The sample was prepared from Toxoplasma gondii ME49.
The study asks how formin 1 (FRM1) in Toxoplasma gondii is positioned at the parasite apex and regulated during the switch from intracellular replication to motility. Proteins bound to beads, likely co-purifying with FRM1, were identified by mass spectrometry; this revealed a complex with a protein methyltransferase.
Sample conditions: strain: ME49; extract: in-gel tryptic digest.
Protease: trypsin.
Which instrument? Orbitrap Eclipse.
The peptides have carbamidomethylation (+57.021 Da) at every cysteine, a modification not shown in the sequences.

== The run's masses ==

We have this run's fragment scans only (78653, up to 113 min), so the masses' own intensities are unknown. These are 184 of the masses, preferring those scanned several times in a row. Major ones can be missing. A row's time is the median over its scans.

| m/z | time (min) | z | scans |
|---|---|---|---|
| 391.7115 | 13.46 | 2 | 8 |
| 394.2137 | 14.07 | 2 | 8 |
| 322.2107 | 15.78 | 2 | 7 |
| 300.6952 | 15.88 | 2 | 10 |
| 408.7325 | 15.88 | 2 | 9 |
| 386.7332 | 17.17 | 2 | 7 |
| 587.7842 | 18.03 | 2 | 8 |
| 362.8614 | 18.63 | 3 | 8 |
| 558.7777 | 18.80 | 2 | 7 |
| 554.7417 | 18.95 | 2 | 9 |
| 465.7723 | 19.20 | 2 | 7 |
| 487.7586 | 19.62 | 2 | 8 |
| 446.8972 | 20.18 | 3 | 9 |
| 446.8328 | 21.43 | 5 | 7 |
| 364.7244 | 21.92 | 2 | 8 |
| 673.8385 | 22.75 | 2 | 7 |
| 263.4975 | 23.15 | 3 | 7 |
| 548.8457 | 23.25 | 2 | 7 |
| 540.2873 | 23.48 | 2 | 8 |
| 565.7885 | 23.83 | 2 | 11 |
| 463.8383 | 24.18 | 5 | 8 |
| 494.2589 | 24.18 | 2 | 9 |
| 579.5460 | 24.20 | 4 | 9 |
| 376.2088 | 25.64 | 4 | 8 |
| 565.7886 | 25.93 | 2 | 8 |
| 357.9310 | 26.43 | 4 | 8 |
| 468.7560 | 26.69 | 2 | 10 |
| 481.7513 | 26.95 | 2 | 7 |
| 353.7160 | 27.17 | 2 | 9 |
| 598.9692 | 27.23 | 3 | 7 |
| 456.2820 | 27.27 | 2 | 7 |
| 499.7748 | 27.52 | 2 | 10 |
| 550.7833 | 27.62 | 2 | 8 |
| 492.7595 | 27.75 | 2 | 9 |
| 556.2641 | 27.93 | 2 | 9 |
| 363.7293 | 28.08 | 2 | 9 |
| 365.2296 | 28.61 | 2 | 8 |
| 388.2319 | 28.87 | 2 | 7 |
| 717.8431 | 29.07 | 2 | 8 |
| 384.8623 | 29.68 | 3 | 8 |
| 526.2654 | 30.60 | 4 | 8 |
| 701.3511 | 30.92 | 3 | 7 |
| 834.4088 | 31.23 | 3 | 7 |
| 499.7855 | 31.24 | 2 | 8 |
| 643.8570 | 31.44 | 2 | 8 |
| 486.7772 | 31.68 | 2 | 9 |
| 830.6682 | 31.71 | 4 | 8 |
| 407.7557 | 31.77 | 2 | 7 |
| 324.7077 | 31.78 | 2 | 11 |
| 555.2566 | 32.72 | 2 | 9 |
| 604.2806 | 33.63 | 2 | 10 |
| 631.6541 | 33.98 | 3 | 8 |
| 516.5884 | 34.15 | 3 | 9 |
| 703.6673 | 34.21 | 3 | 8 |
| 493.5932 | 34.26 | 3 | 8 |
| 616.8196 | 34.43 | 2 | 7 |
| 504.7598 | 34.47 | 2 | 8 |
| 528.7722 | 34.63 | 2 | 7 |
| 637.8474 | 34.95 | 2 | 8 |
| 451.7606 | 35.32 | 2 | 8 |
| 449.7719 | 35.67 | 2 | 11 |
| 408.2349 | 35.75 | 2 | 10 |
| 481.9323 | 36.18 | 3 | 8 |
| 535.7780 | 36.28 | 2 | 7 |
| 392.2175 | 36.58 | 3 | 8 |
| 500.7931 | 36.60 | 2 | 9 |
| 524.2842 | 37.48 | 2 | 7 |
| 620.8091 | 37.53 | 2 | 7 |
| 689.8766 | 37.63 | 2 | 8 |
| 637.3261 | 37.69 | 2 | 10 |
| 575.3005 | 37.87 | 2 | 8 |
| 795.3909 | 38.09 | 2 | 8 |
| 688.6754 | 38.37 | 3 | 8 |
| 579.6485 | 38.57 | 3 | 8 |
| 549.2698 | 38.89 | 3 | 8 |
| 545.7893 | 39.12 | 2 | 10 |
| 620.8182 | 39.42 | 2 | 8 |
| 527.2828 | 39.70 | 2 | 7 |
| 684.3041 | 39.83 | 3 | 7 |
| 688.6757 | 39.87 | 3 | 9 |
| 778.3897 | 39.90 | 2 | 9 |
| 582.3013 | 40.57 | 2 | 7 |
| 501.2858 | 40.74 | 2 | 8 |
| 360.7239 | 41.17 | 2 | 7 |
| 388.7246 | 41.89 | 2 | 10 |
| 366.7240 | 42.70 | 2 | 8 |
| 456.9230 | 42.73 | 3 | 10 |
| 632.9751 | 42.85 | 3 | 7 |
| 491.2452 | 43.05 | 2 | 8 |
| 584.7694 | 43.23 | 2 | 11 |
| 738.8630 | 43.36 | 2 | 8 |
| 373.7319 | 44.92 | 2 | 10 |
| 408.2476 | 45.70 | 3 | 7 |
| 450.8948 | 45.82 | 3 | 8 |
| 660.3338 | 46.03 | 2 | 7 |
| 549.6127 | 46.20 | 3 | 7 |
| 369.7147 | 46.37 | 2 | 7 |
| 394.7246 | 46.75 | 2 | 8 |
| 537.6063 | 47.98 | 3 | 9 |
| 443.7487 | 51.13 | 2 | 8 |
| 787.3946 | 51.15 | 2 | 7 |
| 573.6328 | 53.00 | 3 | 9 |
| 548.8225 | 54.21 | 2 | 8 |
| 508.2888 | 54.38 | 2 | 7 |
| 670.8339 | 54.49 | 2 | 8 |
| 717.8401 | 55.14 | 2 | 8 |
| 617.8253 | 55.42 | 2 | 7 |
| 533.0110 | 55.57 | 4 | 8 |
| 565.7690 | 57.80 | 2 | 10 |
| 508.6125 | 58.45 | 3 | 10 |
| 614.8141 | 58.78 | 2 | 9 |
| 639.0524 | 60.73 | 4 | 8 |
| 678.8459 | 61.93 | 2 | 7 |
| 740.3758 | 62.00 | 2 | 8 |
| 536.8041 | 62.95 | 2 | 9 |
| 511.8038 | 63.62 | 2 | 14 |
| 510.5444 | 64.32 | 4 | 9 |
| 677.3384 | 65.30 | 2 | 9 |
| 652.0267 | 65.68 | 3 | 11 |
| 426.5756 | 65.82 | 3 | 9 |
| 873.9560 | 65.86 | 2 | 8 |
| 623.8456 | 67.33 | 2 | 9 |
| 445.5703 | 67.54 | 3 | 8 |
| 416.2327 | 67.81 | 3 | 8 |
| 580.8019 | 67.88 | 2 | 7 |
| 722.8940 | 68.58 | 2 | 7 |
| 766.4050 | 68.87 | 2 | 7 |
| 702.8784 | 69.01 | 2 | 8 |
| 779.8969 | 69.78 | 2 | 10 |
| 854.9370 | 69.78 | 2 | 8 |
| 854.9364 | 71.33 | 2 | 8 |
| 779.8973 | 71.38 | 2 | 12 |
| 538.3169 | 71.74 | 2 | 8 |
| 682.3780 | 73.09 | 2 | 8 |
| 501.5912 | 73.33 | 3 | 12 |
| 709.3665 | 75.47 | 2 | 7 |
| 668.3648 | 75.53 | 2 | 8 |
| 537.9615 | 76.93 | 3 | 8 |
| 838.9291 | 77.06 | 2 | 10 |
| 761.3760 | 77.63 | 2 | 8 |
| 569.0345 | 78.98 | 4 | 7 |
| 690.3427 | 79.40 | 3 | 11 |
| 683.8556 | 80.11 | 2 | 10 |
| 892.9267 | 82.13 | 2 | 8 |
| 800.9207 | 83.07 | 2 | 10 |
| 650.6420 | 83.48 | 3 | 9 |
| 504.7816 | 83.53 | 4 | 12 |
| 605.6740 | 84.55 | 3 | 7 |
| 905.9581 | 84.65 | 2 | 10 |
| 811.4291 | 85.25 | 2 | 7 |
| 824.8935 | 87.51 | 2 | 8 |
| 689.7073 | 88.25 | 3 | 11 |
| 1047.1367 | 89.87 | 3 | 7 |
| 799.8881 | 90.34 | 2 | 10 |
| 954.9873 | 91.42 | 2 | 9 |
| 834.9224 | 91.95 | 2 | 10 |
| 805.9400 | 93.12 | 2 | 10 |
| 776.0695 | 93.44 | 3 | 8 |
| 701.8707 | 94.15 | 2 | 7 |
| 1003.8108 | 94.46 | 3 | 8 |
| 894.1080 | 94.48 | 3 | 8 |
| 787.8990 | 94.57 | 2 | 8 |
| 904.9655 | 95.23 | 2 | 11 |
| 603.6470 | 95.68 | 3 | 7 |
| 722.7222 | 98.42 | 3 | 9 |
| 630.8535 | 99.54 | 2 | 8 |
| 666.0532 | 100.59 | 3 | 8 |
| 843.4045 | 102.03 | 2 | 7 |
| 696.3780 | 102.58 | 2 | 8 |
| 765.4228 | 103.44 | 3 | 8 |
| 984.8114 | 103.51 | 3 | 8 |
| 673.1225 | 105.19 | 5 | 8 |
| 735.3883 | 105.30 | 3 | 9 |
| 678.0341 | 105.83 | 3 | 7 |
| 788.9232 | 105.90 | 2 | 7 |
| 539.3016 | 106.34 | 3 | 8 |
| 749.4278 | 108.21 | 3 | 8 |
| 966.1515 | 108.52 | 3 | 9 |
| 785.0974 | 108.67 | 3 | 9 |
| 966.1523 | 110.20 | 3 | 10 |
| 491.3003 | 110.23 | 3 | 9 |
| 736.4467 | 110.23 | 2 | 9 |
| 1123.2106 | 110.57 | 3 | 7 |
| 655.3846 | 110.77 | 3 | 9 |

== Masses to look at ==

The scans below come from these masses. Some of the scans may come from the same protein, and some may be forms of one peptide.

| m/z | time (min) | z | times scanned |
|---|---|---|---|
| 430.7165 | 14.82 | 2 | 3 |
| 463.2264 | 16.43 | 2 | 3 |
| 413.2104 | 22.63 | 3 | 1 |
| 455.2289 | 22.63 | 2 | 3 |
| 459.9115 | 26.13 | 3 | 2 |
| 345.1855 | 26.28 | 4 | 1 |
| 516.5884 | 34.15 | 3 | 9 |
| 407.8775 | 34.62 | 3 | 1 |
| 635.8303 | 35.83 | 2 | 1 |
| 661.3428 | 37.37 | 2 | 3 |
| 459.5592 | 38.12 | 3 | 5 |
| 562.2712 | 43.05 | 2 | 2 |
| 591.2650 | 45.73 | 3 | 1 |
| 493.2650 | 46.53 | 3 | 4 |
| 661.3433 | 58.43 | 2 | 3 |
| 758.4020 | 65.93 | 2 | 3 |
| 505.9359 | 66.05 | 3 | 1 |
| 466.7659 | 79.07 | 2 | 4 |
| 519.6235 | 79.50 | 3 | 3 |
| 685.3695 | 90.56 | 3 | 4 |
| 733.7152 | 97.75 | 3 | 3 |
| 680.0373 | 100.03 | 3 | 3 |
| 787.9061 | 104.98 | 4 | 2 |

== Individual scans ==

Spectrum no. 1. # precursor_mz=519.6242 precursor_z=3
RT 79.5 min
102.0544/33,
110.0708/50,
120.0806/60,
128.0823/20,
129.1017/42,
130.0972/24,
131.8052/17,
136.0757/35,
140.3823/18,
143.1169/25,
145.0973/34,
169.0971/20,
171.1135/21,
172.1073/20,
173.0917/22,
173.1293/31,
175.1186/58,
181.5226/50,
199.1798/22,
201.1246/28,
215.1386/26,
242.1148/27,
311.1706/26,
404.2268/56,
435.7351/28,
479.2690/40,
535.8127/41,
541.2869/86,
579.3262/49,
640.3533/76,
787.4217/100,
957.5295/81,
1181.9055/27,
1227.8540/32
Matched peaks: 787.4217 -> y7+, 541.2869 -> y5+, 957.5295 -> y9+, 640.3533 -> y6+, 120.0806 -> F immonium, 175.1186 -> y1+, 404.2268 -> y4+, 110.0708 -> H immonium, 579.3262 -> y11++, 535.8127 -> y10++, 479.2690 -> y9++, 145.0973 -> internal TA-CO, 173.1293 -> internal SL-CO, 201.1246 -> internal SL, 215.1386 -> internal LT, 311.1706 -> b4-H2O+, 143.1169 -> internal GL-CO, 173.0917 -> internal TA, 171.1135 -> internal GL
Peptide matches: {"GGLTASLGLFVHAGTR": "confident, 99%"}
From: Putative peptidase M16, alpha subunit (TGRH88_036350, A0A7J6K8Q0)

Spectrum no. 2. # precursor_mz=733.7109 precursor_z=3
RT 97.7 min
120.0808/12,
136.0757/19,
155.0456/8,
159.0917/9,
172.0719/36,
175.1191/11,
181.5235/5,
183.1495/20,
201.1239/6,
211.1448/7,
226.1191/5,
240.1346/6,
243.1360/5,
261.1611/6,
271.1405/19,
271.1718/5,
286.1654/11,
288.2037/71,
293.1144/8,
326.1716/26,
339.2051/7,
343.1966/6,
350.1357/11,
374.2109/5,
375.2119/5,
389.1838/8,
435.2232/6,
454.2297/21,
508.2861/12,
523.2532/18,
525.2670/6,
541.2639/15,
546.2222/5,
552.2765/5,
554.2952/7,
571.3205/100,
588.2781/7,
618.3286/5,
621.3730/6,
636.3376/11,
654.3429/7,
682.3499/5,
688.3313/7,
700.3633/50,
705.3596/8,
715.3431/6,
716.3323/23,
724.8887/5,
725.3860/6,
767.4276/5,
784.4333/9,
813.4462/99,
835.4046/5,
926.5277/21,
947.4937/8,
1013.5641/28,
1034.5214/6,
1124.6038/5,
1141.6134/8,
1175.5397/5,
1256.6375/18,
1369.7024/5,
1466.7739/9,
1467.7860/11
Matched peaks: 571.3205 -> y5+, 813.4462 -> y7+, 288.2037 -> y2+, 700.3633 -> y6+, 172.0719 -> b2+, 1013.5641 -> y9+, 326.1716 -> internal PLD, 716.3323 -> b7-NH3+, 454.2297 -> internal PLDQ, 926.5277 -> y8+, 183.1495 -> internal IP-CO, 136.0757 -> Y immonium, 271.1405 -> b3+, 541.2639 -> internal PLDQS, 1467.7860 -> y13+ M+1, 175.1191 -> y1+, 350.1357 -> internal YEG, 286.1654 -> y5++, 1466.7739 -> y13+, 293.1144 -> internal YE, 1141.6134 -> y10+, 155.0456 -> b2-NH3+, 211.1448 -> internal IP, 654.3429 -> internal PLDQSI, 554.2952 -> y5-NH3+, 715.3431 -> b7-H2O+, 201.1239 -> internal SI, 725.3860 -> y13-NH3++, 724.8887 -> y13-H2O++, 1124.6038 -> y10-NH3+, 243.1360 -> internal LE, 682.3499 -> y6-H2O+, 546.2222 -> b5-NH3+
Peptide matches: {"GNVYEGIPLDQSILEPADLR": "probable, 90%"}
From: Putative peptidase M16, alpha subunit (TGRH88_036350, A0A7J6K8Q0)

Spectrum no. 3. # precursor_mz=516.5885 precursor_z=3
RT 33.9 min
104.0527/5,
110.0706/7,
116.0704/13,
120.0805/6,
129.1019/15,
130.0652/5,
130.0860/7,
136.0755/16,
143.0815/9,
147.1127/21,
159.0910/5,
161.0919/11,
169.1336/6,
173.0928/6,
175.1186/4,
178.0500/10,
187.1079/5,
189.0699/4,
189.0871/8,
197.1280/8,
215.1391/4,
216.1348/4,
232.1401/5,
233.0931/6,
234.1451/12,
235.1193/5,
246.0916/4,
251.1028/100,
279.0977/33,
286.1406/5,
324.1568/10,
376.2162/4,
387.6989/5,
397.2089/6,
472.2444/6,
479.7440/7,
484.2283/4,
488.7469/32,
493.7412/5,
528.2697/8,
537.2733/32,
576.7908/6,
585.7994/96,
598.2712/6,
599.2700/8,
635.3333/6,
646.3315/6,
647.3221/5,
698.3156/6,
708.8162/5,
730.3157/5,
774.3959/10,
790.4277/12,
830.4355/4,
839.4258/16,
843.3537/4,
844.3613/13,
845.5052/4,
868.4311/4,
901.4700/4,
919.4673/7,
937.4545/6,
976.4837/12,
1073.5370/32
Matched peaks: 251.1028 -> a2+, 585.7994 -> y10++, 279.0977 -> b2+, 1073.5370 -> y9+, 488.7469 -> y8++, 537.2733 -> y9++, 147.1127 -> y1+, 839.4258 -> y7+, 136.0755 -> Y immonium, 129.1019 -> y1-H2O+, 234.1451 -> y2+, 976.4837 -> y8+, 197.1280 -> internal VP, 528.2697 -> y9-H2O++, 130.0860 -> y1-NH3+, 110.0706 -> H immonium, 479.7440 -> y8-H2O++, 169.1336 -> internal VP-CO, 635.3333 -> y11++, 646.3315 -> internal PPHSNI, 397.2089 -> y3+, 576.7908 -> y10-H2O++, 235.1193 -> internal PH, 216.1348 -> y2-H2O+
Peptide matches: {"DYVPPHSNIQYSK": "confident, 99%"}
From: Putative peptidase M16, alpha subunit (TGRH88_036350, A0A7J6K8Q0)

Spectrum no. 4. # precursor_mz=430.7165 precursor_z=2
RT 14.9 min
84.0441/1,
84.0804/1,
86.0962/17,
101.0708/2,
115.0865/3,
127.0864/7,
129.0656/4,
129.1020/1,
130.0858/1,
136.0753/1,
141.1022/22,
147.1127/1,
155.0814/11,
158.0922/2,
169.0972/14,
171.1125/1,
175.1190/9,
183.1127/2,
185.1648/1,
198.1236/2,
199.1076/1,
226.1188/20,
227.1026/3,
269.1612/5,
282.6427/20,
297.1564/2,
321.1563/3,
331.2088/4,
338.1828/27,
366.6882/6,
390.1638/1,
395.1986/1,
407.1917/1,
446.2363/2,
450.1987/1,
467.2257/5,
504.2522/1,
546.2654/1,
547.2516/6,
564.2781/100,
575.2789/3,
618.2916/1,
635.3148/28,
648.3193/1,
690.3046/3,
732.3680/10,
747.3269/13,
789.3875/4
Matched peaks: 564.2781 -> y4+, 635.3148 -> y5+, 338.1828 -> y2+, 141.1022 -> internal PA-CO, 282.6427 -> y4++, 226.1188 -> b3+, 169.0972 -> internal PA, 155.0814 -> internal GP, 732.3680 -> y6+, 175.1190 -> y1+, 127.0864 -> internal GP-CO, 547.2516 -> y4-NH3+, 366.6882 -> y6++, 269.1612 -> a4+, 467.2257 -> y3+, 129.0656 -> b2+, 789.3875 -> y7+, 321.1563 -> y2-NH3+, 227.1026 -> internal PE, 198.1236 -> a3+, 101.0708 -> a2+, 297.1564 -> b4+, 158.0922 -> y1-NH3+, 199.1076 -> internal PE-CO, 546.2654 -> y4-H2O+, 390.1638 -> internal PEY, 395.1986 -> y7++, 136.0753 -> Y immonium, 450.1987 -> y3-NH3+, 84.0441 -> E-H2O immonium, 618.2916 -> y5-NH3+
Peptide matches: {"AGPAPEYR": "confident, 99%"}
From: Putative peptidase M16, alpha subunit (TGRH88_036350, A0A7J6K8Q0)

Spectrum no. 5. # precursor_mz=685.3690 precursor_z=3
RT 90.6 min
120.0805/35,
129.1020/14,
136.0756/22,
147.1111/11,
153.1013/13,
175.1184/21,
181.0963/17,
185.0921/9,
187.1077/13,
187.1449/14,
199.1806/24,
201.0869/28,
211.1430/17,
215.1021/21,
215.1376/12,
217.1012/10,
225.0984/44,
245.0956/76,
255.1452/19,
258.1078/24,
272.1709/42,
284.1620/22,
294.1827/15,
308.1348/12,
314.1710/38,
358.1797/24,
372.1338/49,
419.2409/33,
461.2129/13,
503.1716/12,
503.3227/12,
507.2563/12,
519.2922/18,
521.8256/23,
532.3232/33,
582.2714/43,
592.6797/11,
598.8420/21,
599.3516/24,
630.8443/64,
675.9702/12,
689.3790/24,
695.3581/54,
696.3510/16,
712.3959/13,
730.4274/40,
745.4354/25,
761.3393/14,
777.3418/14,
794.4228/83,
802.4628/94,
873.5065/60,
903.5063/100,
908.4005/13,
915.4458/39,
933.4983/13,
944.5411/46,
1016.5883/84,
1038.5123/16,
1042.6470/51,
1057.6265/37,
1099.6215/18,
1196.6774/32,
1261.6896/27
Matched peaks: 903.5063 -> y8+, 802.4628 -> y7+, 1016.5883 -> y9+, 794.4228 -> b7+, 245.0956 -> internal M(ox)P, 630.8443 -> y11++, 695.3581 -> b6+, 372.1338 -> b3+, 225.0984 -> b2+, 582.2714 -> b5+, 272.1709 -> y2+, 730.4274 -> b7-CH4SO+, 120.0805 -> F immonium, 532.3232 -> y4+, 419.2409 -> y3+, 1196.6774 -> y11-CH4SO+, 745.4354 -> y6+, 358.1797 -> internal M(ox)PL, 598.8420 -> y11-CH4SO++, 175.1184 -> y1+, 255.1452 -> y2-NH3+, 1099.6215 -> y10-CH4SO+, 211.1430 -> internal PL, 1038.5123 -> b9+, 187.1449 -> internal LT-CO, 215.1376 -> internal LT, 308.1348 -> b3-CH4SO+, 217.1012 -> internal M(ox)P-CO
Peptide matches: {"SHM(ox)PLLVPM(ox)LTGNVLFPR": "confident, 99%"}
From: Putative peptidase M16, alpha subunit (TGRH88_036350, A0A7J6K8Q0)

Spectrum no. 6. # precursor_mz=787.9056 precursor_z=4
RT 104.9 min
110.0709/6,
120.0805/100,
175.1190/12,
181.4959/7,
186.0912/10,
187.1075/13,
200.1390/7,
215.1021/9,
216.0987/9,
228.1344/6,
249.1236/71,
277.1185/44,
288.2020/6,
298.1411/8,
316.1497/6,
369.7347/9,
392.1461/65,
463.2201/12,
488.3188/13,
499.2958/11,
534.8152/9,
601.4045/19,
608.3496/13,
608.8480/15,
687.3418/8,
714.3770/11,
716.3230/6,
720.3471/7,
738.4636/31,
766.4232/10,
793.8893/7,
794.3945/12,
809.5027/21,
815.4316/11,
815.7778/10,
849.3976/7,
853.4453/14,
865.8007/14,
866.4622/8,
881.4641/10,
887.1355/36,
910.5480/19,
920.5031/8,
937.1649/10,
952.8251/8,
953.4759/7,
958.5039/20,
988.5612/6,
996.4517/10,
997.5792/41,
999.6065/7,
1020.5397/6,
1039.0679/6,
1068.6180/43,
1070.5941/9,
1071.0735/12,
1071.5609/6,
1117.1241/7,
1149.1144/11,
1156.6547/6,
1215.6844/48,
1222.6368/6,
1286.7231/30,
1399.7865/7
Matched peaks: 120.0805 -> F immonium, 249.1236 -> a2+, 392.1461 -> b3+, 1215.6844 -> y11+, 277.1185 -> b2+, 1068.6180 -> y10+, 997.5792 -> y9+, 738.4636 -> y6+, 1286.7231 -> y12+, 809.5027 -> y7+, 910.5480 -> y8+, 601.4045 -> y5+, 608.8480 -> y11++ M+1, 608.3496 -> y11++, 187.1075 -> internal DV-CO, 488.3188 -> y4+, 175.1190 -> y1+, 499.2958 -> y9++, 369.7347 -> y6++, 216.0987 -> internal TN, 215.1021 -> internal DV, 534.8152 -> y10++, 298.1411 -> internal DVT-H2O, 200.1390 -> internal NL-CO, 316.1497 -> internal DVT, 228.1344 -> internal NL, 288.2020 -> y2+, 110.0709 -> H immonium
Peptide matches: {"FEDVTNFGVTHM(ox)IQNLAFASTAHLSLLR": "confident, 99%"}
From: Putative peptidase M16, alpha subunit (TGRH88_036350, A0A7J6K8Q0)

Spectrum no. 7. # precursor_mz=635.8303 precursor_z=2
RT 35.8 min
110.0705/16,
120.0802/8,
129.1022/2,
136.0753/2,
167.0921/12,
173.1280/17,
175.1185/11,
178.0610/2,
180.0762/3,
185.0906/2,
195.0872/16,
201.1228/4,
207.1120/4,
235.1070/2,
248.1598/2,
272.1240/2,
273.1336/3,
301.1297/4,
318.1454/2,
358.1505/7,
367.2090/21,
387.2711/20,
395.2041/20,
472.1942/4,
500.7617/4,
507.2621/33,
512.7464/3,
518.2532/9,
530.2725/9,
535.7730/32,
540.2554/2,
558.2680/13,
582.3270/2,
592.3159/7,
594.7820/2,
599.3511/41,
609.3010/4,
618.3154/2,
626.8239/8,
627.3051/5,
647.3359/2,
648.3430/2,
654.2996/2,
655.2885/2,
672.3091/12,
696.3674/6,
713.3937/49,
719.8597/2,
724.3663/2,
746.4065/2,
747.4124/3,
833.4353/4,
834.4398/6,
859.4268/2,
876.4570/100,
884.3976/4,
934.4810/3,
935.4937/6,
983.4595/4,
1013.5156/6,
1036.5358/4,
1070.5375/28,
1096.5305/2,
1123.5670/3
Matched peaks: 876.4570 -> y7+, 713.3937 -> y6+, 599.3511 -> y5+, 507.2621 -> y8++, 535.7730 -> y9++, 1070.5375 -> y9+, 367.2090 -> a4+, 395.2041 -> b4+, 387.2711 -> y3+, 173.1280 -> a2+, 195.0872 -> internal GH, 110.0705 -> H immonium, 558.2680 -> b5+, 167.0921 -> internal GH-CO, 672.3091 -> b6+, 175.1185 -> y1+, 530.2725 -> a5+, 626.8239 -> parent-H2O++, 592.3159 -> y10++, 358.1505 -> internal GHY, 1013.5156 -> y8+, 696.3674 -> y6-NH3+, 301.1297 -> internal HY, 201.1228 -> b2+, 884.3976 -> b8+, 983.4595 -> b9+, 472.1942 -> internal GHYN, 273.1336 -> internal HY-CO, 859.4268 -> y7-NH3+, 654.2996 -> b6-H2O+, 655.2885 -> b6-NH3+, 136.0753 -> Y immonium, 540.2554 -> b5-H2O+, 582.3270 -> y5-NH3+
Peptide matches: {"SLGHYNPDVIR": "confident, 99%"}
From: Putative peptidase M16, alpha subunit (TGRH88_036350, A0A7J6K8Q0)
Likely also present: FSTTSVNDAVTK, charge 2, m/z 635.32; its peaks: 235.1070 -> b2+, 248.1598 -> y2+, 647.3359 -> y6+, 746.4065 -> y7+, 833.4353 -> y8+, 934.4810 -> y9+

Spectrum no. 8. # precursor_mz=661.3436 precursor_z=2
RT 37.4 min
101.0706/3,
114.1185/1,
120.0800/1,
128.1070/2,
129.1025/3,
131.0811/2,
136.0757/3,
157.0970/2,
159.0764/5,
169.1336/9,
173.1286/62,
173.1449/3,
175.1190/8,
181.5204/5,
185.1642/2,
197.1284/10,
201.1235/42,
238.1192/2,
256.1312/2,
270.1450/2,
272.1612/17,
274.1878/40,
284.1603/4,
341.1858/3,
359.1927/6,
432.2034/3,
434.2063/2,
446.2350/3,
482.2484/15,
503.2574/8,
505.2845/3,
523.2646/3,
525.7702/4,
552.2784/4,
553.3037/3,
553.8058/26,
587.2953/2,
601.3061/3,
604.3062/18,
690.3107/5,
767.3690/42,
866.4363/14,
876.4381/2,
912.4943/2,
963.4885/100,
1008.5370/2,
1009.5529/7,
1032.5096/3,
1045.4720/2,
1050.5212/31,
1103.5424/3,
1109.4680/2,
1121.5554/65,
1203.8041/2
Matched peaks: 963.4885 -> y9+, 1121.5554 -> y11+, 173.1286 -> a2+, 767.3690 -> y7+, 201.1235 -> b2+, 274.1878 -> y2+, 1050.5212 -> y10+, 604.3062 -> y6+, 272.1612 -> b3+, 482.2484 -> y9++, 866.4363 -> y8+, 197.1284 -> internal PV, 169.1336 -> internal PV-CO, 503.2574 -> y5+, 175.1190 -> y1+, 359.1927 -> b4+, 159.0764 -> internal AS, 525.7702 -> y10++, 552.2784 -> y11-H2O++, 284.1603 -> internal SPV, 1103.5424 -> y11-H2O+, 136.0757 -> Y immonium, 446.2350 -> y4+, 341.1858 -> b4-H2O+, 1032.5096 -> y10-H2O+, 238.1192 -> internal ASP-H2O, 876.4381 -> b9+, 256.1312 -> internal ASP, 131.0811 -> internal AS-CO
Peptide matches: {"TVASPVYTGGDVR": "confident, 99%"}
From: Putative peptidase M16, alpha subunit (TGRH88_036350, A0A7J6K8Q0)

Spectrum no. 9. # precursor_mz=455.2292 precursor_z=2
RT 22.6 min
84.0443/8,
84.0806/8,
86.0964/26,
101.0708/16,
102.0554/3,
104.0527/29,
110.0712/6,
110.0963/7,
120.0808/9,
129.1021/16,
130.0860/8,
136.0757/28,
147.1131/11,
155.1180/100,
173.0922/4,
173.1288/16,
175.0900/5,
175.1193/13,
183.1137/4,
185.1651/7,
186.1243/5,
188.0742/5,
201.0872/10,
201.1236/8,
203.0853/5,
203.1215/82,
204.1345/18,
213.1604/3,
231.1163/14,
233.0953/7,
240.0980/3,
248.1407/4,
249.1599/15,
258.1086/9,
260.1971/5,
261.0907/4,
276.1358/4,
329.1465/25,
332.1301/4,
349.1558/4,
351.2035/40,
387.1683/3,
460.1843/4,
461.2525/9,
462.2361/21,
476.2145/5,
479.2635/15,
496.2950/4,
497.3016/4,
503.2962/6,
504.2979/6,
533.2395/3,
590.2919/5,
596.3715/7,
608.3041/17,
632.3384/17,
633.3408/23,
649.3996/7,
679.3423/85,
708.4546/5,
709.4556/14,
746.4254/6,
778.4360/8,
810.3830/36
Matched peaks: 679.3423 -> y6+, 203.1215 -> a2+, 351.2035 -> y3+, 810.3830 -> y7+, 104.0527 -> M immonium, 329.1465 -> internal AEQ, 462.2361 -> y4-NH3+, 204.1345 -> y2+, 608.3041 -> y5+, 129.1021 -> y1-H2O+, 101.0708 -> Q immonium, 479.2635 -> y4+, 231.1163 -> b2+, 147.1131 -> y1+, 201.0872 -> internal AE, 461.2525 -> y4-H2O+, 258.1086 -> internal EQ, 120.0808 -> F immonium, 84.0443 -> E-H2O immonium, 84.0806 -> K-NH3 immonium, 130.0860 -> y1-NH3+, 590.2919 -> y5-H2O+, 203.0853 -> internal MA, 186.1243 -> y2-H2O+, 175.0900 -> internal MA-CO, 476.2145 -> internal AEQF, 248.1407 -> internal QF-CO, 332.1301 -> internal MAE, 276.1358 -> internal QF, 460.1843 -> internal MAEQ, 173.0922 -> internal AE-CO, 240.0980 -> internal EQ-H2O, 102.0554 -> E immonium
Peptide matches: {"VMAEQFGK": "confident, 99%"}
From: Putative peptidase M16, alpha subunit (TGRH88_036350, A0A7J6K8Q0)

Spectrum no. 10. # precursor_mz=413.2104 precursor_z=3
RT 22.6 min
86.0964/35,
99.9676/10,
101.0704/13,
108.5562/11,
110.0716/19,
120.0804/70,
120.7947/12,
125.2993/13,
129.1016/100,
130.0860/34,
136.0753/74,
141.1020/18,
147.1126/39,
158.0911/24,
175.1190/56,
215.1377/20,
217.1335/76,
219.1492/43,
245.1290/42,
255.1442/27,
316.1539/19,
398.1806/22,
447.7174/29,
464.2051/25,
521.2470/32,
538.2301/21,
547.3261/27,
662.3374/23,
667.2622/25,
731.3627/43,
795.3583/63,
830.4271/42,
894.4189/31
Matched peaks: 129.1016 -> y1-H2O+, 120.0804 -> F immonium, 795.3583 -> y6+, 830.4271 -> y7-CH4SO+, 147.1126 -> y1+, 130.0860 -> y1-NH3+, 521.2470 -> y8++, 894.4189 -> y7+, 447.7174 -> y7++, 667.2622 -> y5+, 398.1806 -> y6++
Peptide matches: {"VPFVKEDM(ox)EK": "confident, 99%"}
From: Putative peptidase M16, alpha subunit (TGRH88_036350, A0A7J6K8Q0)

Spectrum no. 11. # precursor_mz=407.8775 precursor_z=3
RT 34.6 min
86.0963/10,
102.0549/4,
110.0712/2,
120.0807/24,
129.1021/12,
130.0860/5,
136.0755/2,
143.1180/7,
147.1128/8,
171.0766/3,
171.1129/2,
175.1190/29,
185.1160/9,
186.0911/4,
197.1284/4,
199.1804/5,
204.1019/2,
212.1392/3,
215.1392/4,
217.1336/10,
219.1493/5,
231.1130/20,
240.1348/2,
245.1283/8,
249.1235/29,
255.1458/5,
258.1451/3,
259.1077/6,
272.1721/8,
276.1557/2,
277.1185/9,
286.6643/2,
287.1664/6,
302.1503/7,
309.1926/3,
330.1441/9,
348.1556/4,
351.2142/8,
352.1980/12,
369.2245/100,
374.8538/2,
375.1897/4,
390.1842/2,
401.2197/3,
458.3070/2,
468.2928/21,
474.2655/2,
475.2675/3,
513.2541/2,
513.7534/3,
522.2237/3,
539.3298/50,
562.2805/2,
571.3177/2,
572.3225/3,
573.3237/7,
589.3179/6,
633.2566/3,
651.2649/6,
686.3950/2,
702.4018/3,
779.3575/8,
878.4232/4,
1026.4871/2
Relative to scan 10, this peptide measures about 16.00 Da lighter. The peaks in common include that scan's y1+. Moved by the same mass, divided by the ion's charge: that scan's y5+ to 651.2649, y6+ to 779.3575, y6++ to 390.1842, y7+ to 878.4232, y8++ to 513.2541.
Matched peaks: 120.0807 -> F immonium, 129.1021 -> y1-H2O+, 147.1128 -> y1+, 779.3575 -> y6+, 651.2649 -> y5+, 130.0860 -> y1-NH3+, 878.4232 -> y7+, 102.0549 -> E immonium, 197.1284 -> b2+, 258.1451 -> y2-H2O+, 633.2566 -> y5-H2O+, 522.2237 -> y4+, 276.1557 -> y2+, 204.1019 -> y3++, 513.2541 -> y8++, 374.8538 -> y9+++, 390.1842 -> y6++
Peptide matches: {"VPFVKEDMEK": "probable, 90%"}
From: Putative peptidase M16, alpha subunit (TGRH88_036350, A0A7J6K8Q0)
Likely also present: EFAVPPR, charge 2, m/z 408.22; its peaks: 175.1190 -> y1+, 272.1721 -> y2+, 277.1185 -> b2+, 348.1556 -> b3+, 369.2245 -> y3+, 468.2928 -> y4+, 539.3298 -> y5+, 686.3950 -> y6+

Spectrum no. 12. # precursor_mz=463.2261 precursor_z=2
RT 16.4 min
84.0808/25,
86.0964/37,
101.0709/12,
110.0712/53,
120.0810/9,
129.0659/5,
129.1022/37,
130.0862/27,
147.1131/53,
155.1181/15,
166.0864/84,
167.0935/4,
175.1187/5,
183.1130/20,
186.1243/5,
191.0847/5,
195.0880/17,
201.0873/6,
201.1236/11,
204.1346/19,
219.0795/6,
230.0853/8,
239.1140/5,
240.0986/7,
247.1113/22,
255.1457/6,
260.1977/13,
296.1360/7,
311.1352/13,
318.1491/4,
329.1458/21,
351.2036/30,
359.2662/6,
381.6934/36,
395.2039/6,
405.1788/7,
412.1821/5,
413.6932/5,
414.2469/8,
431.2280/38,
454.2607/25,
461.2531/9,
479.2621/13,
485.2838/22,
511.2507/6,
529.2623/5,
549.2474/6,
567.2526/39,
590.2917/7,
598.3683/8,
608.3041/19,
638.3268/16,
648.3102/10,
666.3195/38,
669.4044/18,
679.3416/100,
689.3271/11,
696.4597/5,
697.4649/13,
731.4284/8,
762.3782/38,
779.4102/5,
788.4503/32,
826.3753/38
Compared with scan 9, the neutral mass is about 15.99 Da heavier. The peaks in common include that scan's y1+, y2+, y3+, y4+, y5+ and y6+. Shifted by that mass: that scan's b2+ to 247.1113, y7+ to 826.3753.
Matched peaks: 679.3416 -> y6+, 147.1131 -> y1+, 431.2280 -> parent-CH4SO++, 762.3782 -> y7-CH4SO+, 826.3753 -> y7+, 129.1022 -> y1-H2O+, 381.6934 -> y7-CH4SO++, 351.2036 -> y3+, 130.0862 -> y1-NH3+, 84.0808 -> K-NH3 immonium, 247.1113 -> b2+, 329.1458 -> internal AEQ, 183.1130 -> b2-CH4SO+, 204.1346 -> y2+, 608.3041 -> y5+, 479.2621 -> y4+, 311.1352 -> internal AEQ-H2O, 101.0709 -> Q immonium, 461.2531 -> y4-H2O+, 120.0810 -> F immonium, 590.2917 -> y5-H2O+, 405.1788 -> y7-NH3++, 511.2507 -> b5-CH4SO+, 186.1243 -> y2-H2O+, 413.6932 -> y7++, 318.1491 -> b3+
Peptide matches: {"VM(ox)AEQFGK": "confident, 99%"}
From: Putative peptidase M16, alpha subunit (TGRH88_036350, A0A7J6K8Q0)

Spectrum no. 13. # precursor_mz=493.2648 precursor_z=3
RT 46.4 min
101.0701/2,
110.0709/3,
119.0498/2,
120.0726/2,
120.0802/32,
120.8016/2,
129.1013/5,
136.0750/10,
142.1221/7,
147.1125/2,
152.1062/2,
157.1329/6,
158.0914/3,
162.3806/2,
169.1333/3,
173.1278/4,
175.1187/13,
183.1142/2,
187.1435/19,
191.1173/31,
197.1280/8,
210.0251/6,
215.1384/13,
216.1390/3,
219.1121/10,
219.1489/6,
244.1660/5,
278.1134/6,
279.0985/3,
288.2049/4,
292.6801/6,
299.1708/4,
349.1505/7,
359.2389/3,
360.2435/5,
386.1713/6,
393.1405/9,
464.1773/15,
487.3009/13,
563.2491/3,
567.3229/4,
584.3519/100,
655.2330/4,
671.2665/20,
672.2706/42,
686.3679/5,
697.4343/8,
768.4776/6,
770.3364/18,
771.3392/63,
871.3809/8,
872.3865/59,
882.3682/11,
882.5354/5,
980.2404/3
Matched peaks: 584.3519 -> y5+, 120.0802 -> F immonium, 191.1173 -> a2+, 464.1773 -> internal DYNA, 487.3009 -> y4+, 175.1187 -> y1+, 136.0750 -> Y immonium, 219.1121 -> b2+, 393.1405 -> internal DYN, 697.4343 -> y6+, 349.1505 -> internal YNA, 292.6801 -> y5++, 768.4776 -> y7+, 567.3229 -> y5-NH3+, 299.1708 -> internal NAI, 158.0914 -> y1-NH3+
Peptide matches: {"AFVDYNAIPPSKR": "confident, 99%"}
From: Putative peptidase M16, alpha subunit (TGRH88_036350, A0A7J6K8Q0)

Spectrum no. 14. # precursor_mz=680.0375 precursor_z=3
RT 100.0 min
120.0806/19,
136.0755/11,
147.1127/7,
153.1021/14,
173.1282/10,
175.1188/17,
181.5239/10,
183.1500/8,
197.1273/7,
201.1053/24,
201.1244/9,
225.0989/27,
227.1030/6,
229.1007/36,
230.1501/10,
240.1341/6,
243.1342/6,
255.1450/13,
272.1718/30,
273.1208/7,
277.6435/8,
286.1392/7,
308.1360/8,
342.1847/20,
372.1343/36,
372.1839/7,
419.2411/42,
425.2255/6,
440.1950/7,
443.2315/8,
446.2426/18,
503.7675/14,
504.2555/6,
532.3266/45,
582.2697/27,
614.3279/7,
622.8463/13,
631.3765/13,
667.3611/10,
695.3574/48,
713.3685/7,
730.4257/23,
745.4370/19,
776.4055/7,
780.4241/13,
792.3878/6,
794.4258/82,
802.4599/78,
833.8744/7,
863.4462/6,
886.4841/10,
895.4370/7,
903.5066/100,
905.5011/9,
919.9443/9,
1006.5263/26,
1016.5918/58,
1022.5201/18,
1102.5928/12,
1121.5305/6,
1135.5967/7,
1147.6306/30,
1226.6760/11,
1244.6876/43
Compared with scan 5, this peptide measures about 15.99 Da lighter. Recurring here: scan 5's y1+, y2+, y3+, y4+, y6+, y7+, y8+ and y9+. Moved by the same mass, divided by the ion's charge: scan 5's b9+ to 1022.5201, y11++ to 622.8463.
Matched peaks: 903.5066 -> y8+, 794.4258 -> b7+, 802.4599 -> y7+, 1016.5918 -> y9+, 695.3574 -> b6+, 532.3266 -> y4+, 1244.6876 -> y11+, 419.2411 -> y3+, 372.1343 -> b3+, 229.1007 -> internal PM, 272.1718 -> y2+, 1147.6306 -> y10+, 582.2697 -> b5+, 225.0989 -> b2+, 201.1053 -> internal PM-CO, 730.4257 -> b7-CH4SO+, 342.1847 -> internal PML, 745.4370 -> y6+, 120.0806 -> F immonium, 1022.5201 -> b9+, 446.2426 -> b8++, 175.1188 -> y1+, 622.8463 -> y11++, 255.1450 -> y2-NH3+, 1226.6760 -> y11-H2O+, 886.4841 -> y8-NH3+, 667.3611 -> a6+, 443.2315 -> internal PMLT, 308.1360 -> b3-CH4SO+, 1135.5967 -> b10+, 273.1208 -> internal TGN, 197.1273 -> internal VP, 614.3279 -> y11-NH3++
Peptide matches: {"SHM(ox)PLLVPMLTGNVLFPR": "confident, 99%"}
From: Putative peptidase M16, alpha subunit (TGRH88_036350, A0A7J6K8Q0)

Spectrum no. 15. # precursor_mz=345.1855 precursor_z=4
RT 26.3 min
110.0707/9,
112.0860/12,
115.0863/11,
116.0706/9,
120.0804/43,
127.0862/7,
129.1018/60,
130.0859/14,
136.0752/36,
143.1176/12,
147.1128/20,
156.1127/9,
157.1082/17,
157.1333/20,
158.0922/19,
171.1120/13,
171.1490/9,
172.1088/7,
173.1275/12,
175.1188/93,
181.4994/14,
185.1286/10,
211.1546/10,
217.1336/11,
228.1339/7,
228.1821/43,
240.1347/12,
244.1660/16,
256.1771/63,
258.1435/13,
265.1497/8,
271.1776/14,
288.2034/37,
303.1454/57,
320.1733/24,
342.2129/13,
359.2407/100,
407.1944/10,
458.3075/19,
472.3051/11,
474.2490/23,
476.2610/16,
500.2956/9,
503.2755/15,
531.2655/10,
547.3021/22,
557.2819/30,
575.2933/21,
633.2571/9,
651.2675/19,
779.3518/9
Compared with scan 11, this peptide measures about 156.10 Da heavier. Shared peaks include scan 11's y1+, y5+ and y6+.
Matched peaks: 256.1771 -> b2+, 129.1018 -> y1-H2O+, 228.1821 -> a2+, 120.0804 -> b2-NH3++, 147.1128 -> y1+, 651.2675 -> y5+, 130.0859 -> y1-NH3+, 258.1435 -> y2-H2O+, 112.0860 -> R-NH3 immonium, 472.3051 -> a4+, 407.1944 -> y3+, 500.2956 -> b4+, 633.2571 -> y5-H2O+, 779.3518 -> y6+
Peptide matches: {"RVPFVKEDMEK": "confident, 99%"}
From: Putative peptidase M16, alpha subunit (TGRH88_036350, A0A7J6K8Q0)

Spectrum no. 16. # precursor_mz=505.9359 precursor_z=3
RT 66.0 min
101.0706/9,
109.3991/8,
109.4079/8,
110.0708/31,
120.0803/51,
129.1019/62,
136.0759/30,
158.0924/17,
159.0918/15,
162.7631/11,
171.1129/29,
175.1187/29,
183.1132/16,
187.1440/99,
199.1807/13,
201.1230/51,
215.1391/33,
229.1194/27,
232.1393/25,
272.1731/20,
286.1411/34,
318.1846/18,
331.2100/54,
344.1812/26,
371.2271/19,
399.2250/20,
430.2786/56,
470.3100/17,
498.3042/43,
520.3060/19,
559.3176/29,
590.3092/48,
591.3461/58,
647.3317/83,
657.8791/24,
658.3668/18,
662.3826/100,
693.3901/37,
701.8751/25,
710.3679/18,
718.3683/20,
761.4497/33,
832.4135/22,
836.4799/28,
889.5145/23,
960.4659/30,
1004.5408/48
Matched peaks: 187.1440 -> a2+, 647.3317 -> y6+, 430.2786 -> y4+, 331.2100 -> y3+, 590.3092 -> y5+, 215.1391 -> b2+, 960.4659 -> y10+, 175.1187 -> y1+, 344.1812 -> b3+, 232.1393 -> y2+, 832.4135 -> y8+, 718.3683 -> y7+, 158.0924 -> y1-NH3+
Peptide matches: {"TIEVLGANAGCVVGR": "confident, 99%"}
From: Putative peptidase M16, alpha subunit (TGRH88_036350, A0A7J6K8Q0)
Likely also present: LGDILDQVAAASSKK, charge 3, m/z 505.95; its peaks: 171.1129 -> b2+, 286.1411 -> b3+, 399.2250 -> b4+, 520.3060 -> y5+, 591.3461 -> y6+, 662.3826 -> y7+, 761.4497 -> y8+, 889.5145 -> y9+, 1004.5408 -> y10+

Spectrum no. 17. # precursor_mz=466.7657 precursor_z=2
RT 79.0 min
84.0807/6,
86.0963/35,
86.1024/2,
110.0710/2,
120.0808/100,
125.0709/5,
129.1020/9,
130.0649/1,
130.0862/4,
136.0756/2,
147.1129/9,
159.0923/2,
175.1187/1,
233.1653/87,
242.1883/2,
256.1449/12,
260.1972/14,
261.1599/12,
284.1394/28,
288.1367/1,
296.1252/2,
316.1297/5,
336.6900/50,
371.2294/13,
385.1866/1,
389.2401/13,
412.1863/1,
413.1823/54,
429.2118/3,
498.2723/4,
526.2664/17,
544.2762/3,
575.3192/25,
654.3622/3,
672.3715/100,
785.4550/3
Matched peaks: 120.0808 -> F immonium, 672.3715 -> y5+, 233.1653 -> a2+, 413.1823 -> internal PWE, 336.6900 -> y5++, 86.0963 -> L/I immonium, 284.1394 -> internal PW, 575.3192 -> y4+, 526.2664 -> internal LPWE, 260.1972 -> y2+, 389.2401 -> y3+, 371.2294 -> y3-H2O+, 261.1599 -> b2+, 256.1449 -> internal PW-CO, 129.1020 -> y1-H2O+, 147.1129 -> y1+, 84.0807 -> K-NH3 immonium, 316.1297 -> internal WE, 130.0862 -> y1-NH3+, 654.3622 -> y5-H2O+, 429.2118 -> internal WEL, 785.4550 -> y6+, 159.0923 -> W immonium, 242.1883 -> y2-H2O+, 288.1367 -> internal WE-CO
Peptide matches: {"FLPWELK": "confident, 99%"}
From: Putative peptidase M16, alpha subunit (TGRH88_036350, A0A7J6K8Q0)

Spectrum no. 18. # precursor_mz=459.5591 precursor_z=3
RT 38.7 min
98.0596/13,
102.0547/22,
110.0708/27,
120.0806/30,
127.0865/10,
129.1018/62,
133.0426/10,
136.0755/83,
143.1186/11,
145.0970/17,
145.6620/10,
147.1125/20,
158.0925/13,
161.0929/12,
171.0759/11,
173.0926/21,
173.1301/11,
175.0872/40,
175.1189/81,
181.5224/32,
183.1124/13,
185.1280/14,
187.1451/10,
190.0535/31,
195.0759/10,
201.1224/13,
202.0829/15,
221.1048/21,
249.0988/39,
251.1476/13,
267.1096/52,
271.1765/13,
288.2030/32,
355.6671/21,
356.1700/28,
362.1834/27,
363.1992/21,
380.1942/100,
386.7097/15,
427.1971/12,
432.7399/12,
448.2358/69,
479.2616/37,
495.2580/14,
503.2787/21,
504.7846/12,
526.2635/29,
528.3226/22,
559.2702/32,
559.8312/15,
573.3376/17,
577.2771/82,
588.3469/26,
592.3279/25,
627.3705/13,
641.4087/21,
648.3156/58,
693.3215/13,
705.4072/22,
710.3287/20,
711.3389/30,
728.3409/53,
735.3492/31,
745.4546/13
Matched peaks: 380.1942 -> b3+, 136.0755 -> Y immonium, 577.2771 -> y4+, 175.1189 -> y1+, 448.2358 -> y3+, 648.3156 -> y5+, 267.1096 -> b2+, 249.0988 -> b2-H2O+, 479.2616 -> b4+, 288.2030 -> y2+, 559.2702 -> y4-H2O+, 735.3492 -> y6+, 711.3389 -> b6-H2O+, 362.1834 -> b3-H2O+, 110.0708 -> H immonium, 102.0547 -> a1+, 158.0925 -> y1-NH3+, 271.1765 -> y2-NH3+, 133.0426 -> C(cam) immonium
Peptide matches: {"EHLVYSAECLR": "confident, 99%"}
From: Putative peptidase M16, alpha subunit (TGRH88_036350, A0A7J6K8Q0)

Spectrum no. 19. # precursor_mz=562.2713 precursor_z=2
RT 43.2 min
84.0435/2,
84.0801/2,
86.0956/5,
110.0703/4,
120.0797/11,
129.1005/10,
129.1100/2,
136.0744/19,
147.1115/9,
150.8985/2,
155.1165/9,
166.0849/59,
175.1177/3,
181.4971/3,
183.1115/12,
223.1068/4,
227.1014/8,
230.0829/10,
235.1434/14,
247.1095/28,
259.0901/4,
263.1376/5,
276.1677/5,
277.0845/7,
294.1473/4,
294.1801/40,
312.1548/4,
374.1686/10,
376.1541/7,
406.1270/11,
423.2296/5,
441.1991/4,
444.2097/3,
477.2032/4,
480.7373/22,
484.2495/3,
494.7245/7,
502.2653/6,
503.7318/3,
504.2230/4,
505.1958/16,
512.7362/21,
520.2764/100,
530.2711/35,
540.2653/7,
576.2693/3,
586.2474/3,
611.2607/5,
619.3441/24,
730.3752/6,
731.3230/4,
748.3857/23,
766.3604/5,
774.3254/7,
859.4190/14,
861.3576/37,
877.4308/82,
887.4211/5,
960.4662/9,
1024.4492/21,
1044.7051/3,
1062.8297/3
Matched peaks: 520.2764 -> y4+, 877.4308 -> y7+, 294.1801 -> y2+, 530.2711 -> parent-CH4SO++, 247.1095 -> b2+, 619.3441 -> y5+, 748.3857 -> y6+, 480.7373 -> y8-CH4SO++, 512.7362 -> y8++, 505.1958 -> b4+, 859.4190 -> y7-H2O+, 183.1115 -> b2-CH4SO+, 406.1270 -> internal M(ox)EE, 120.0797 -> F immonium, 374.1686 -> internal PEF, 129.1005 -> y1-H2O+, 147.1115 -> y1+, 960.4662 -> y8-CH4SO+, 227.1014 -> internal PE, 277.0845 -> internal M(ox)E, 376.1541 -> b3+, 540.2653 -> b5-CH4SO+, 502.2653 -> y4-H2O+, 730.3752 -> y6-H2O+, 766.3604 -> b7-CH4SO+, 276.1677 -> y2-H2O+, 423.2296 -> y3+, 441.1991 -> b4-CH4SO+, 312.1548 -> b3-CH4SO+, 504.2230 -> y8-NH3++, 477.2032 -> a4+, 259.0901 -> internal EE, 586.2474 -> b5-H2O+, 503.7318 -> y8-H2O++, 84.0801 -> K-NH3 immonium, 84.0435 -> E-H2O immonium
Peptide matches: {"VM(ox)EEVPEFK": "confident, 99%"}
From: Putative peptidase M16, alpha subunit (TGRH88_036350, A0A7J6K8Q0)

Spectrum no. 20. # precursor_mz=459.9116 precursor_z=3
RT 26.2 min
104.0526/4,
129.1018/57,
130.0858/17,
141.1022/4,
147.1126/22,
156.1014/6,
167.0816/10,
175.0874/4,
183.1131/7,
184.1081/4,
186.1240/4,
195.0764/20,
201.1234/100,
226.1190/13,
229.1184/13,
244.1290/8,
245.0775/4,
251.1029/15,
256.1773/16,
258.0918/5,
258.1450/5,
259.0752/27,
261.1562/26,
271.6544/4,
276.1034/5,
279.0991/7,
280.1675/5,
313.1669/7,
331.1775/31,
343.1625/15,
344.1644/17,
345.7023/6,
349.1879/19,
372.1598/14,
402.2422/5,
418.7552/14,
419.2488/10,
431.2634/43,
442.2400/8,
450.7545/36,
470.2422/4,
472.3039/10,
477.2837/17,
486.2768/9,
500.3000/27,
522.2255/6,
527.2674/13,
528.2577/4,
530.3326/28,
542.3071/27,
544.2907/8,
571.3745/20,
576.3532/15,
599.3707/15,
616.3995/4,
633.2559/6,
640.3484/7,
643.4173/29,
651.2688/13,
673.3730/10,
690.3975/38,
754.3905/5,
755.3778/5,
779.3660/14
Same neutral mass as scan 15, in a different charge state and at about the same time. Shared peaks include scan 15's b2+, b4+, y1+, y5+ and y6+.
Matched peaks: 129.1018 -> y1-H2O+, 500.3000 -> b4+, 147.1126 -> y1+, 571.3745 -> a5+, 130.0858 -> y1-NH3+, 256.1773 -> b2+, 599.3707 -> b5+, 779.3660 -> y6+, 651.2688 -> y5+, 472.3039 -> a4+, 486.2768 -> b8++, 633.2559 -> y5-H2O+, 522.2255 -> y4+, 258.1450 -> y2-H2O+, 104.0526 -> M immonium
Peptide matches: {"RVPFVKEDMEK": "confident, 99%"}
From: Putative peptidase M16, alpha subunit (TGRH88_036350, A0A7J6K8Q0)

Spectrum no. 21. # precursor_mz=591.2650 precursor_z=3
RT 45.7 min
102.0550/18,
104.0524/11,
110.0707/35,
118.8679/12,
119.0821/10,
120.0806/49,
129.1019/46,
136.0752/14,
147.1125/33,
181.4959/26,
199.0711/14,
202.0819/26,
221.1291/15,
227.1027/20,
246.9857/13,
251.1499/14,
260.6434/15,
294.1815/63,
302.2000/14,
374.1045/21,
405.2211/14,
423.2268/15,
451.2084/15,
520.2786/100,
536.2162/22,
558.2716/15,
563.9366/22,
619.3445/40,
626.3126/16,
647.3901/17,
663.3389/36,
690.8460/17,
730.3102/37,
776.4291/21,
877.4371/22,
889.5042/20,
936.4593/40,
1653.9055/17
Against scan 19, the neutral mass is about 648.25 Da heavier. Recurring here: scan 19's y1+, y2+, y3+, y4+, y5+ and y7+.
Matched peaks: 520.2786 -> y4+, 294.1815 -> y2+, 120.0806 -> F immonium, 129.1019 -> y1-H2O+, 619.3445 -> y5+, 730.3102 -> b6-H2O+, 147.1125 -> y1+, 877.4371 -> y7+, 374.1045 -> b3-H2O+, 227.1027 -> internal PE, 102.0550 -> a1+, 690.8460 -> y11++, 626.3126 -> y10++, 423.2268 -> y3+, 260.6434 -> y4++, 405.2211 -> y3-H2O+, 104.0524 -> M immonium
Peptide matches: {"EDM(ox)EKVM(ox)EEVPEFK": "confident, 99%"}
From: Putative peptidase M16, alpha subunit (TGRH88_036350, A0A7J6K8Q0)

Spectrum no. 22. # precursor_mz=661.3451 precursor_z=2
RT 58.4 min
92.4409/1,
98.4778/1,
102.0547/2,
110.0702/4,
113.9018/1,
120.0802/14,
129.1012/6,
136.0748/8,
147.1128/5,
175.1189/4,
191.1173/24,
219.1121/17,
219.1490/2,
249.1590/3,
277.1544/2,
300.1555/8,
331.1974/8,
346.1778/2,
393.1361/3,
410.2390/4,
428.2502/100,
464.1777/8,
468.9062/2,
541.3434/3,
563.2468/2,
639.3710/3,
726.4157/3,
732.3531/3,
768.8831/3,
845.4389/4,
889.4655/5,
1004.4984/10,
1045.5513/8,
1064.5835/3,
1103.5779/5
Against scan 13, this peptide measures about 156.10 Da lighter. Shared peaks include that scan's b2+. Moved by the same mass: that scan's y4+ to 331.1974 (y3+ here), y5+ to 428.2502 (y4+ here), y6+ to 541.3434 (y5+ here).
Matched peaks: 428.2502 -> y4+, 191.1173 -> a2+, 219.1121 -> b2+, 120.0802 -> F immonium, 1004.4984 -> y9+, 331.1974 -> y3+, 136.0748 -> Y immonium, 464.1777 -> internal DYNA, 129.1012 -> y1-H2O+, 1103.5779 -> y10+, 889.4655 -> y8+, 147.1128 -> y1+, 410.2390 -> y4-H2O+, 726.4157 -> y7+, 541.3434 -> y5+
Peptide matches: {"AFVDYNAIPPSK": "confident, 99%"}
From: Putative peptidase M16, alpha subunit (TGRH88_036350, A0A7J6K8Q0)

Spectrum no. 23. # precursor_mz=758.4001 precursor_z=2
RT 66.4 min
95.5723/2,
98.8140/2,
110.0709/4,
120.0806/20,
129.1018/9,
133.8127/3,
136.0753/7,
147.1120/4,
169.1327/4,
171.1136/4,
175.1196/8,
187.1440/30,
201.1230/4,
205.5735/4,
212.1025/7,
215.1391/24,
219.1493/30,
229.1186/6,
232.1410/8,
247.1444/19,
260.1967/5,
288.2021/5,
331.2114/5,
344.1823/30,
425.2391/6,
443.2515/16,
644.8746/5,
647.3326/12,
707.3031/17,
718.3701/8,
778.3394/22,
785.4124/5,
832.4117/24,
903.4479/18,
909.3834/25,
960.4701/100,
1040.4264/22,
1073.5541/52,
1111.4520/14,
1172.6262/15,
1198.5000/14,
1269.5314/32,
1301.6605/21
The same neutral mass as scan 16, in a different charge state and at about the same time. Shared peaks include scan 16's b3+, y1+, y2+, y3+, y6+, y7+, y8+ and y10+.
Matched peaks: 960.4701 -> y10+, 1073.5541 -> y11+, 344.1823 -> b3+, 187.1440 -> a2+, 832.4117 -> y8+, 215.1391 -> b2+, 1301.6605 -> y13+, 903.4479 -> y9+, 443.2515 -> b4+, 1172.6262 -> y12+, 647.3326 -> y6+, 175.1196 -> y1+, 718.3701 -> y7+, 232.1410 -> y2+, 229.1186 -> internal EV, 425.2391 -> b4-H2O+, 331.2114 -> y3+, 201.1230 -> internal EV-CO, 171.1136 -> internal LG
Peptide matches: {"TIEVLGANAGCVVGR": "confident, 99%"}
From: Putative peptidase M16, alpha subunit (TGRH88_036350, A0A7J6K8Q0)
Likely also present: FVASAMMAGCDDLK, charge 2, m/z 758.34; its peaks: 147.1120 -> y1+, 247.1444 -> b2+, 260.1967 -> y2+, 707.3031 -> y6+, 778.3394 -> y7+, 909.3834 -> y8+, 1040.4264 -> y9+, 1198.5000 -> y11+, 1269.5314 -> y12+

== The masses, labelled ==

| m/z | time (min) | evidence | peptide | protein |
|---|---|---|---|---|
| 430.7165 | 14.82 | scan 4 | AGPAPEYR | Putative peptidase M16, alpha subunit (A0A7J6K8Q0) |
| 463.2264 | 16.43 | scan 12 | VM(ox)AEQFGK | Putative peptidase M16, alpha subunit (A0A7J6K8Q0) |
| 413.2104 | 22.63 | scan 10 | VPFVKEDM(ox)EK | Putative peptidase M16, alpha subunit (A0A7J6K8Q0) |
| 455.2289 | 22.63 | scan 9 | VMAEQFGK | Putative peptidase M16, alpha subunit (A0A7J6K8Q0) |
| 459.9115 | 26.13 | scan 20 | RVPFVKEDMEK | Putative peptidase M16, alpha subunit (A0A7J6K8Q0) |
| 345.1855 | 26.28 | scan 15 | RVPFVKEDMEK | Putative peptidase M16, alpha subunit (A0A7J6K8Q0) |
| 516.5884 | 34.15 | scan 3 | DYVPPHSNIQYSK | Putative peptidase M16, alpha subunit (A0A7J6K8Q0) |
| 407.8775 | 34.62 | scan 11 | VPFVKEDMEK | Putative peptidase M16, alpha subunit (A0A7J6K8Q0) |
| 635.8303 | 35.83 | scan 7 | SLGHYNPDVIR | Putative peptidase M16, alpha subunit (A0A7J6K8Q0) |
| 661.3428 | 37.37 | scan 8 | TVASPVYTGGDVR | Putative peptidase M16, alpha subunit (A0A7J6K8Q0) |
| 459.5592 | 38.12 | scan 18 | EHLVYSAECLR | Putative peptidase M16, alpha subunit (A0A7J6K8Q0) |
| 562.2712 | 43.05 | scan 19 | VM(ox)EEVPEFK | Putative peptidase M16, alpha subunit (A0A7J6K8Q0) |
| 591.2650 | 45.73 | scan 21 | EDM(ox)EKVM(ox)EEVPEFK | Putative peptidase M16, alpha subunit (A0A7J6K8Q0) |
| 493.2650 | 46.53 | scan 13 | AFVDYNAIPPSKR | Putative peptidase M16, alpha subunit (A0A7J6K8Q0) |
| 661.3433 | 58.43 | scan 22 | AFVDYNAIPPSK | Putative peptidase M16, alpha subunit (A0A7J6K8Q0) |
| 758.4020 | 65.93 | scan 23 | TIEVLGANAGCVVGR | Putative peptidase M16, alpha subunit (A0A7J6K8Q0) |
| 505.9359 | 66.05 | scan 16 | TIEVLGANAGCVVGR | Putative peptidase M16, alpha subunit (A0A7J6K8Q0) |
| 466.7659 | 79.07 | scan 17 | FLPWELK | Putative peptidase M16, alpha subunit (A0A7J6K8Q0) |
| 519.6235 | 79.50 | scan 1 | GGLTASLGLFVHAGTR | Putative peptidase M16, alpha subunit (A0A7J6K8Q0) |
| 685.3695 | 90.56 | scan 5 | SHM(ox)PLLVPM(ox)LTGNVLFPR | Putative peptidase M16, alpha subunit (A0A7J6K8Q0) |
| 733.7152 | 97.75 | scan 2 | GNVYEGIPLDQSILEPADLR | Putative peptidase M16, alpha subunit (A0A7J6K8Q0) |
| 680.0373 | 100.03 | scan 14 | SHM(ox)PLLVPMLTGNVLFPR | Putative peptidase M16, alpha subunit (A0A7J6K8Q0) |
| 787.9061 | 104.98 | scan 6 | FEDVTNFGVTHM(ox)IQNLAFASTAHLSLLR | Putative peptidase M16, alpha subunit (A0A7J6K8Q0) |

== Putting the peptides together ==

- Scans 1, 2, 3, 4, 5, 6, 7, 8, 9, 10, 11, 12, 13, 14, 15, 16, 17, 18, 19, 20, 21, 22 and 23: 18 peptides of Putative peptidase M16, alpha subunit (TGRH88_036350, A0A7J6K8Q0). These scans cover residues 65-92, 103-135, 148-191, 195-245, 290-300, 331-356 and 454-461 of its 563 residues.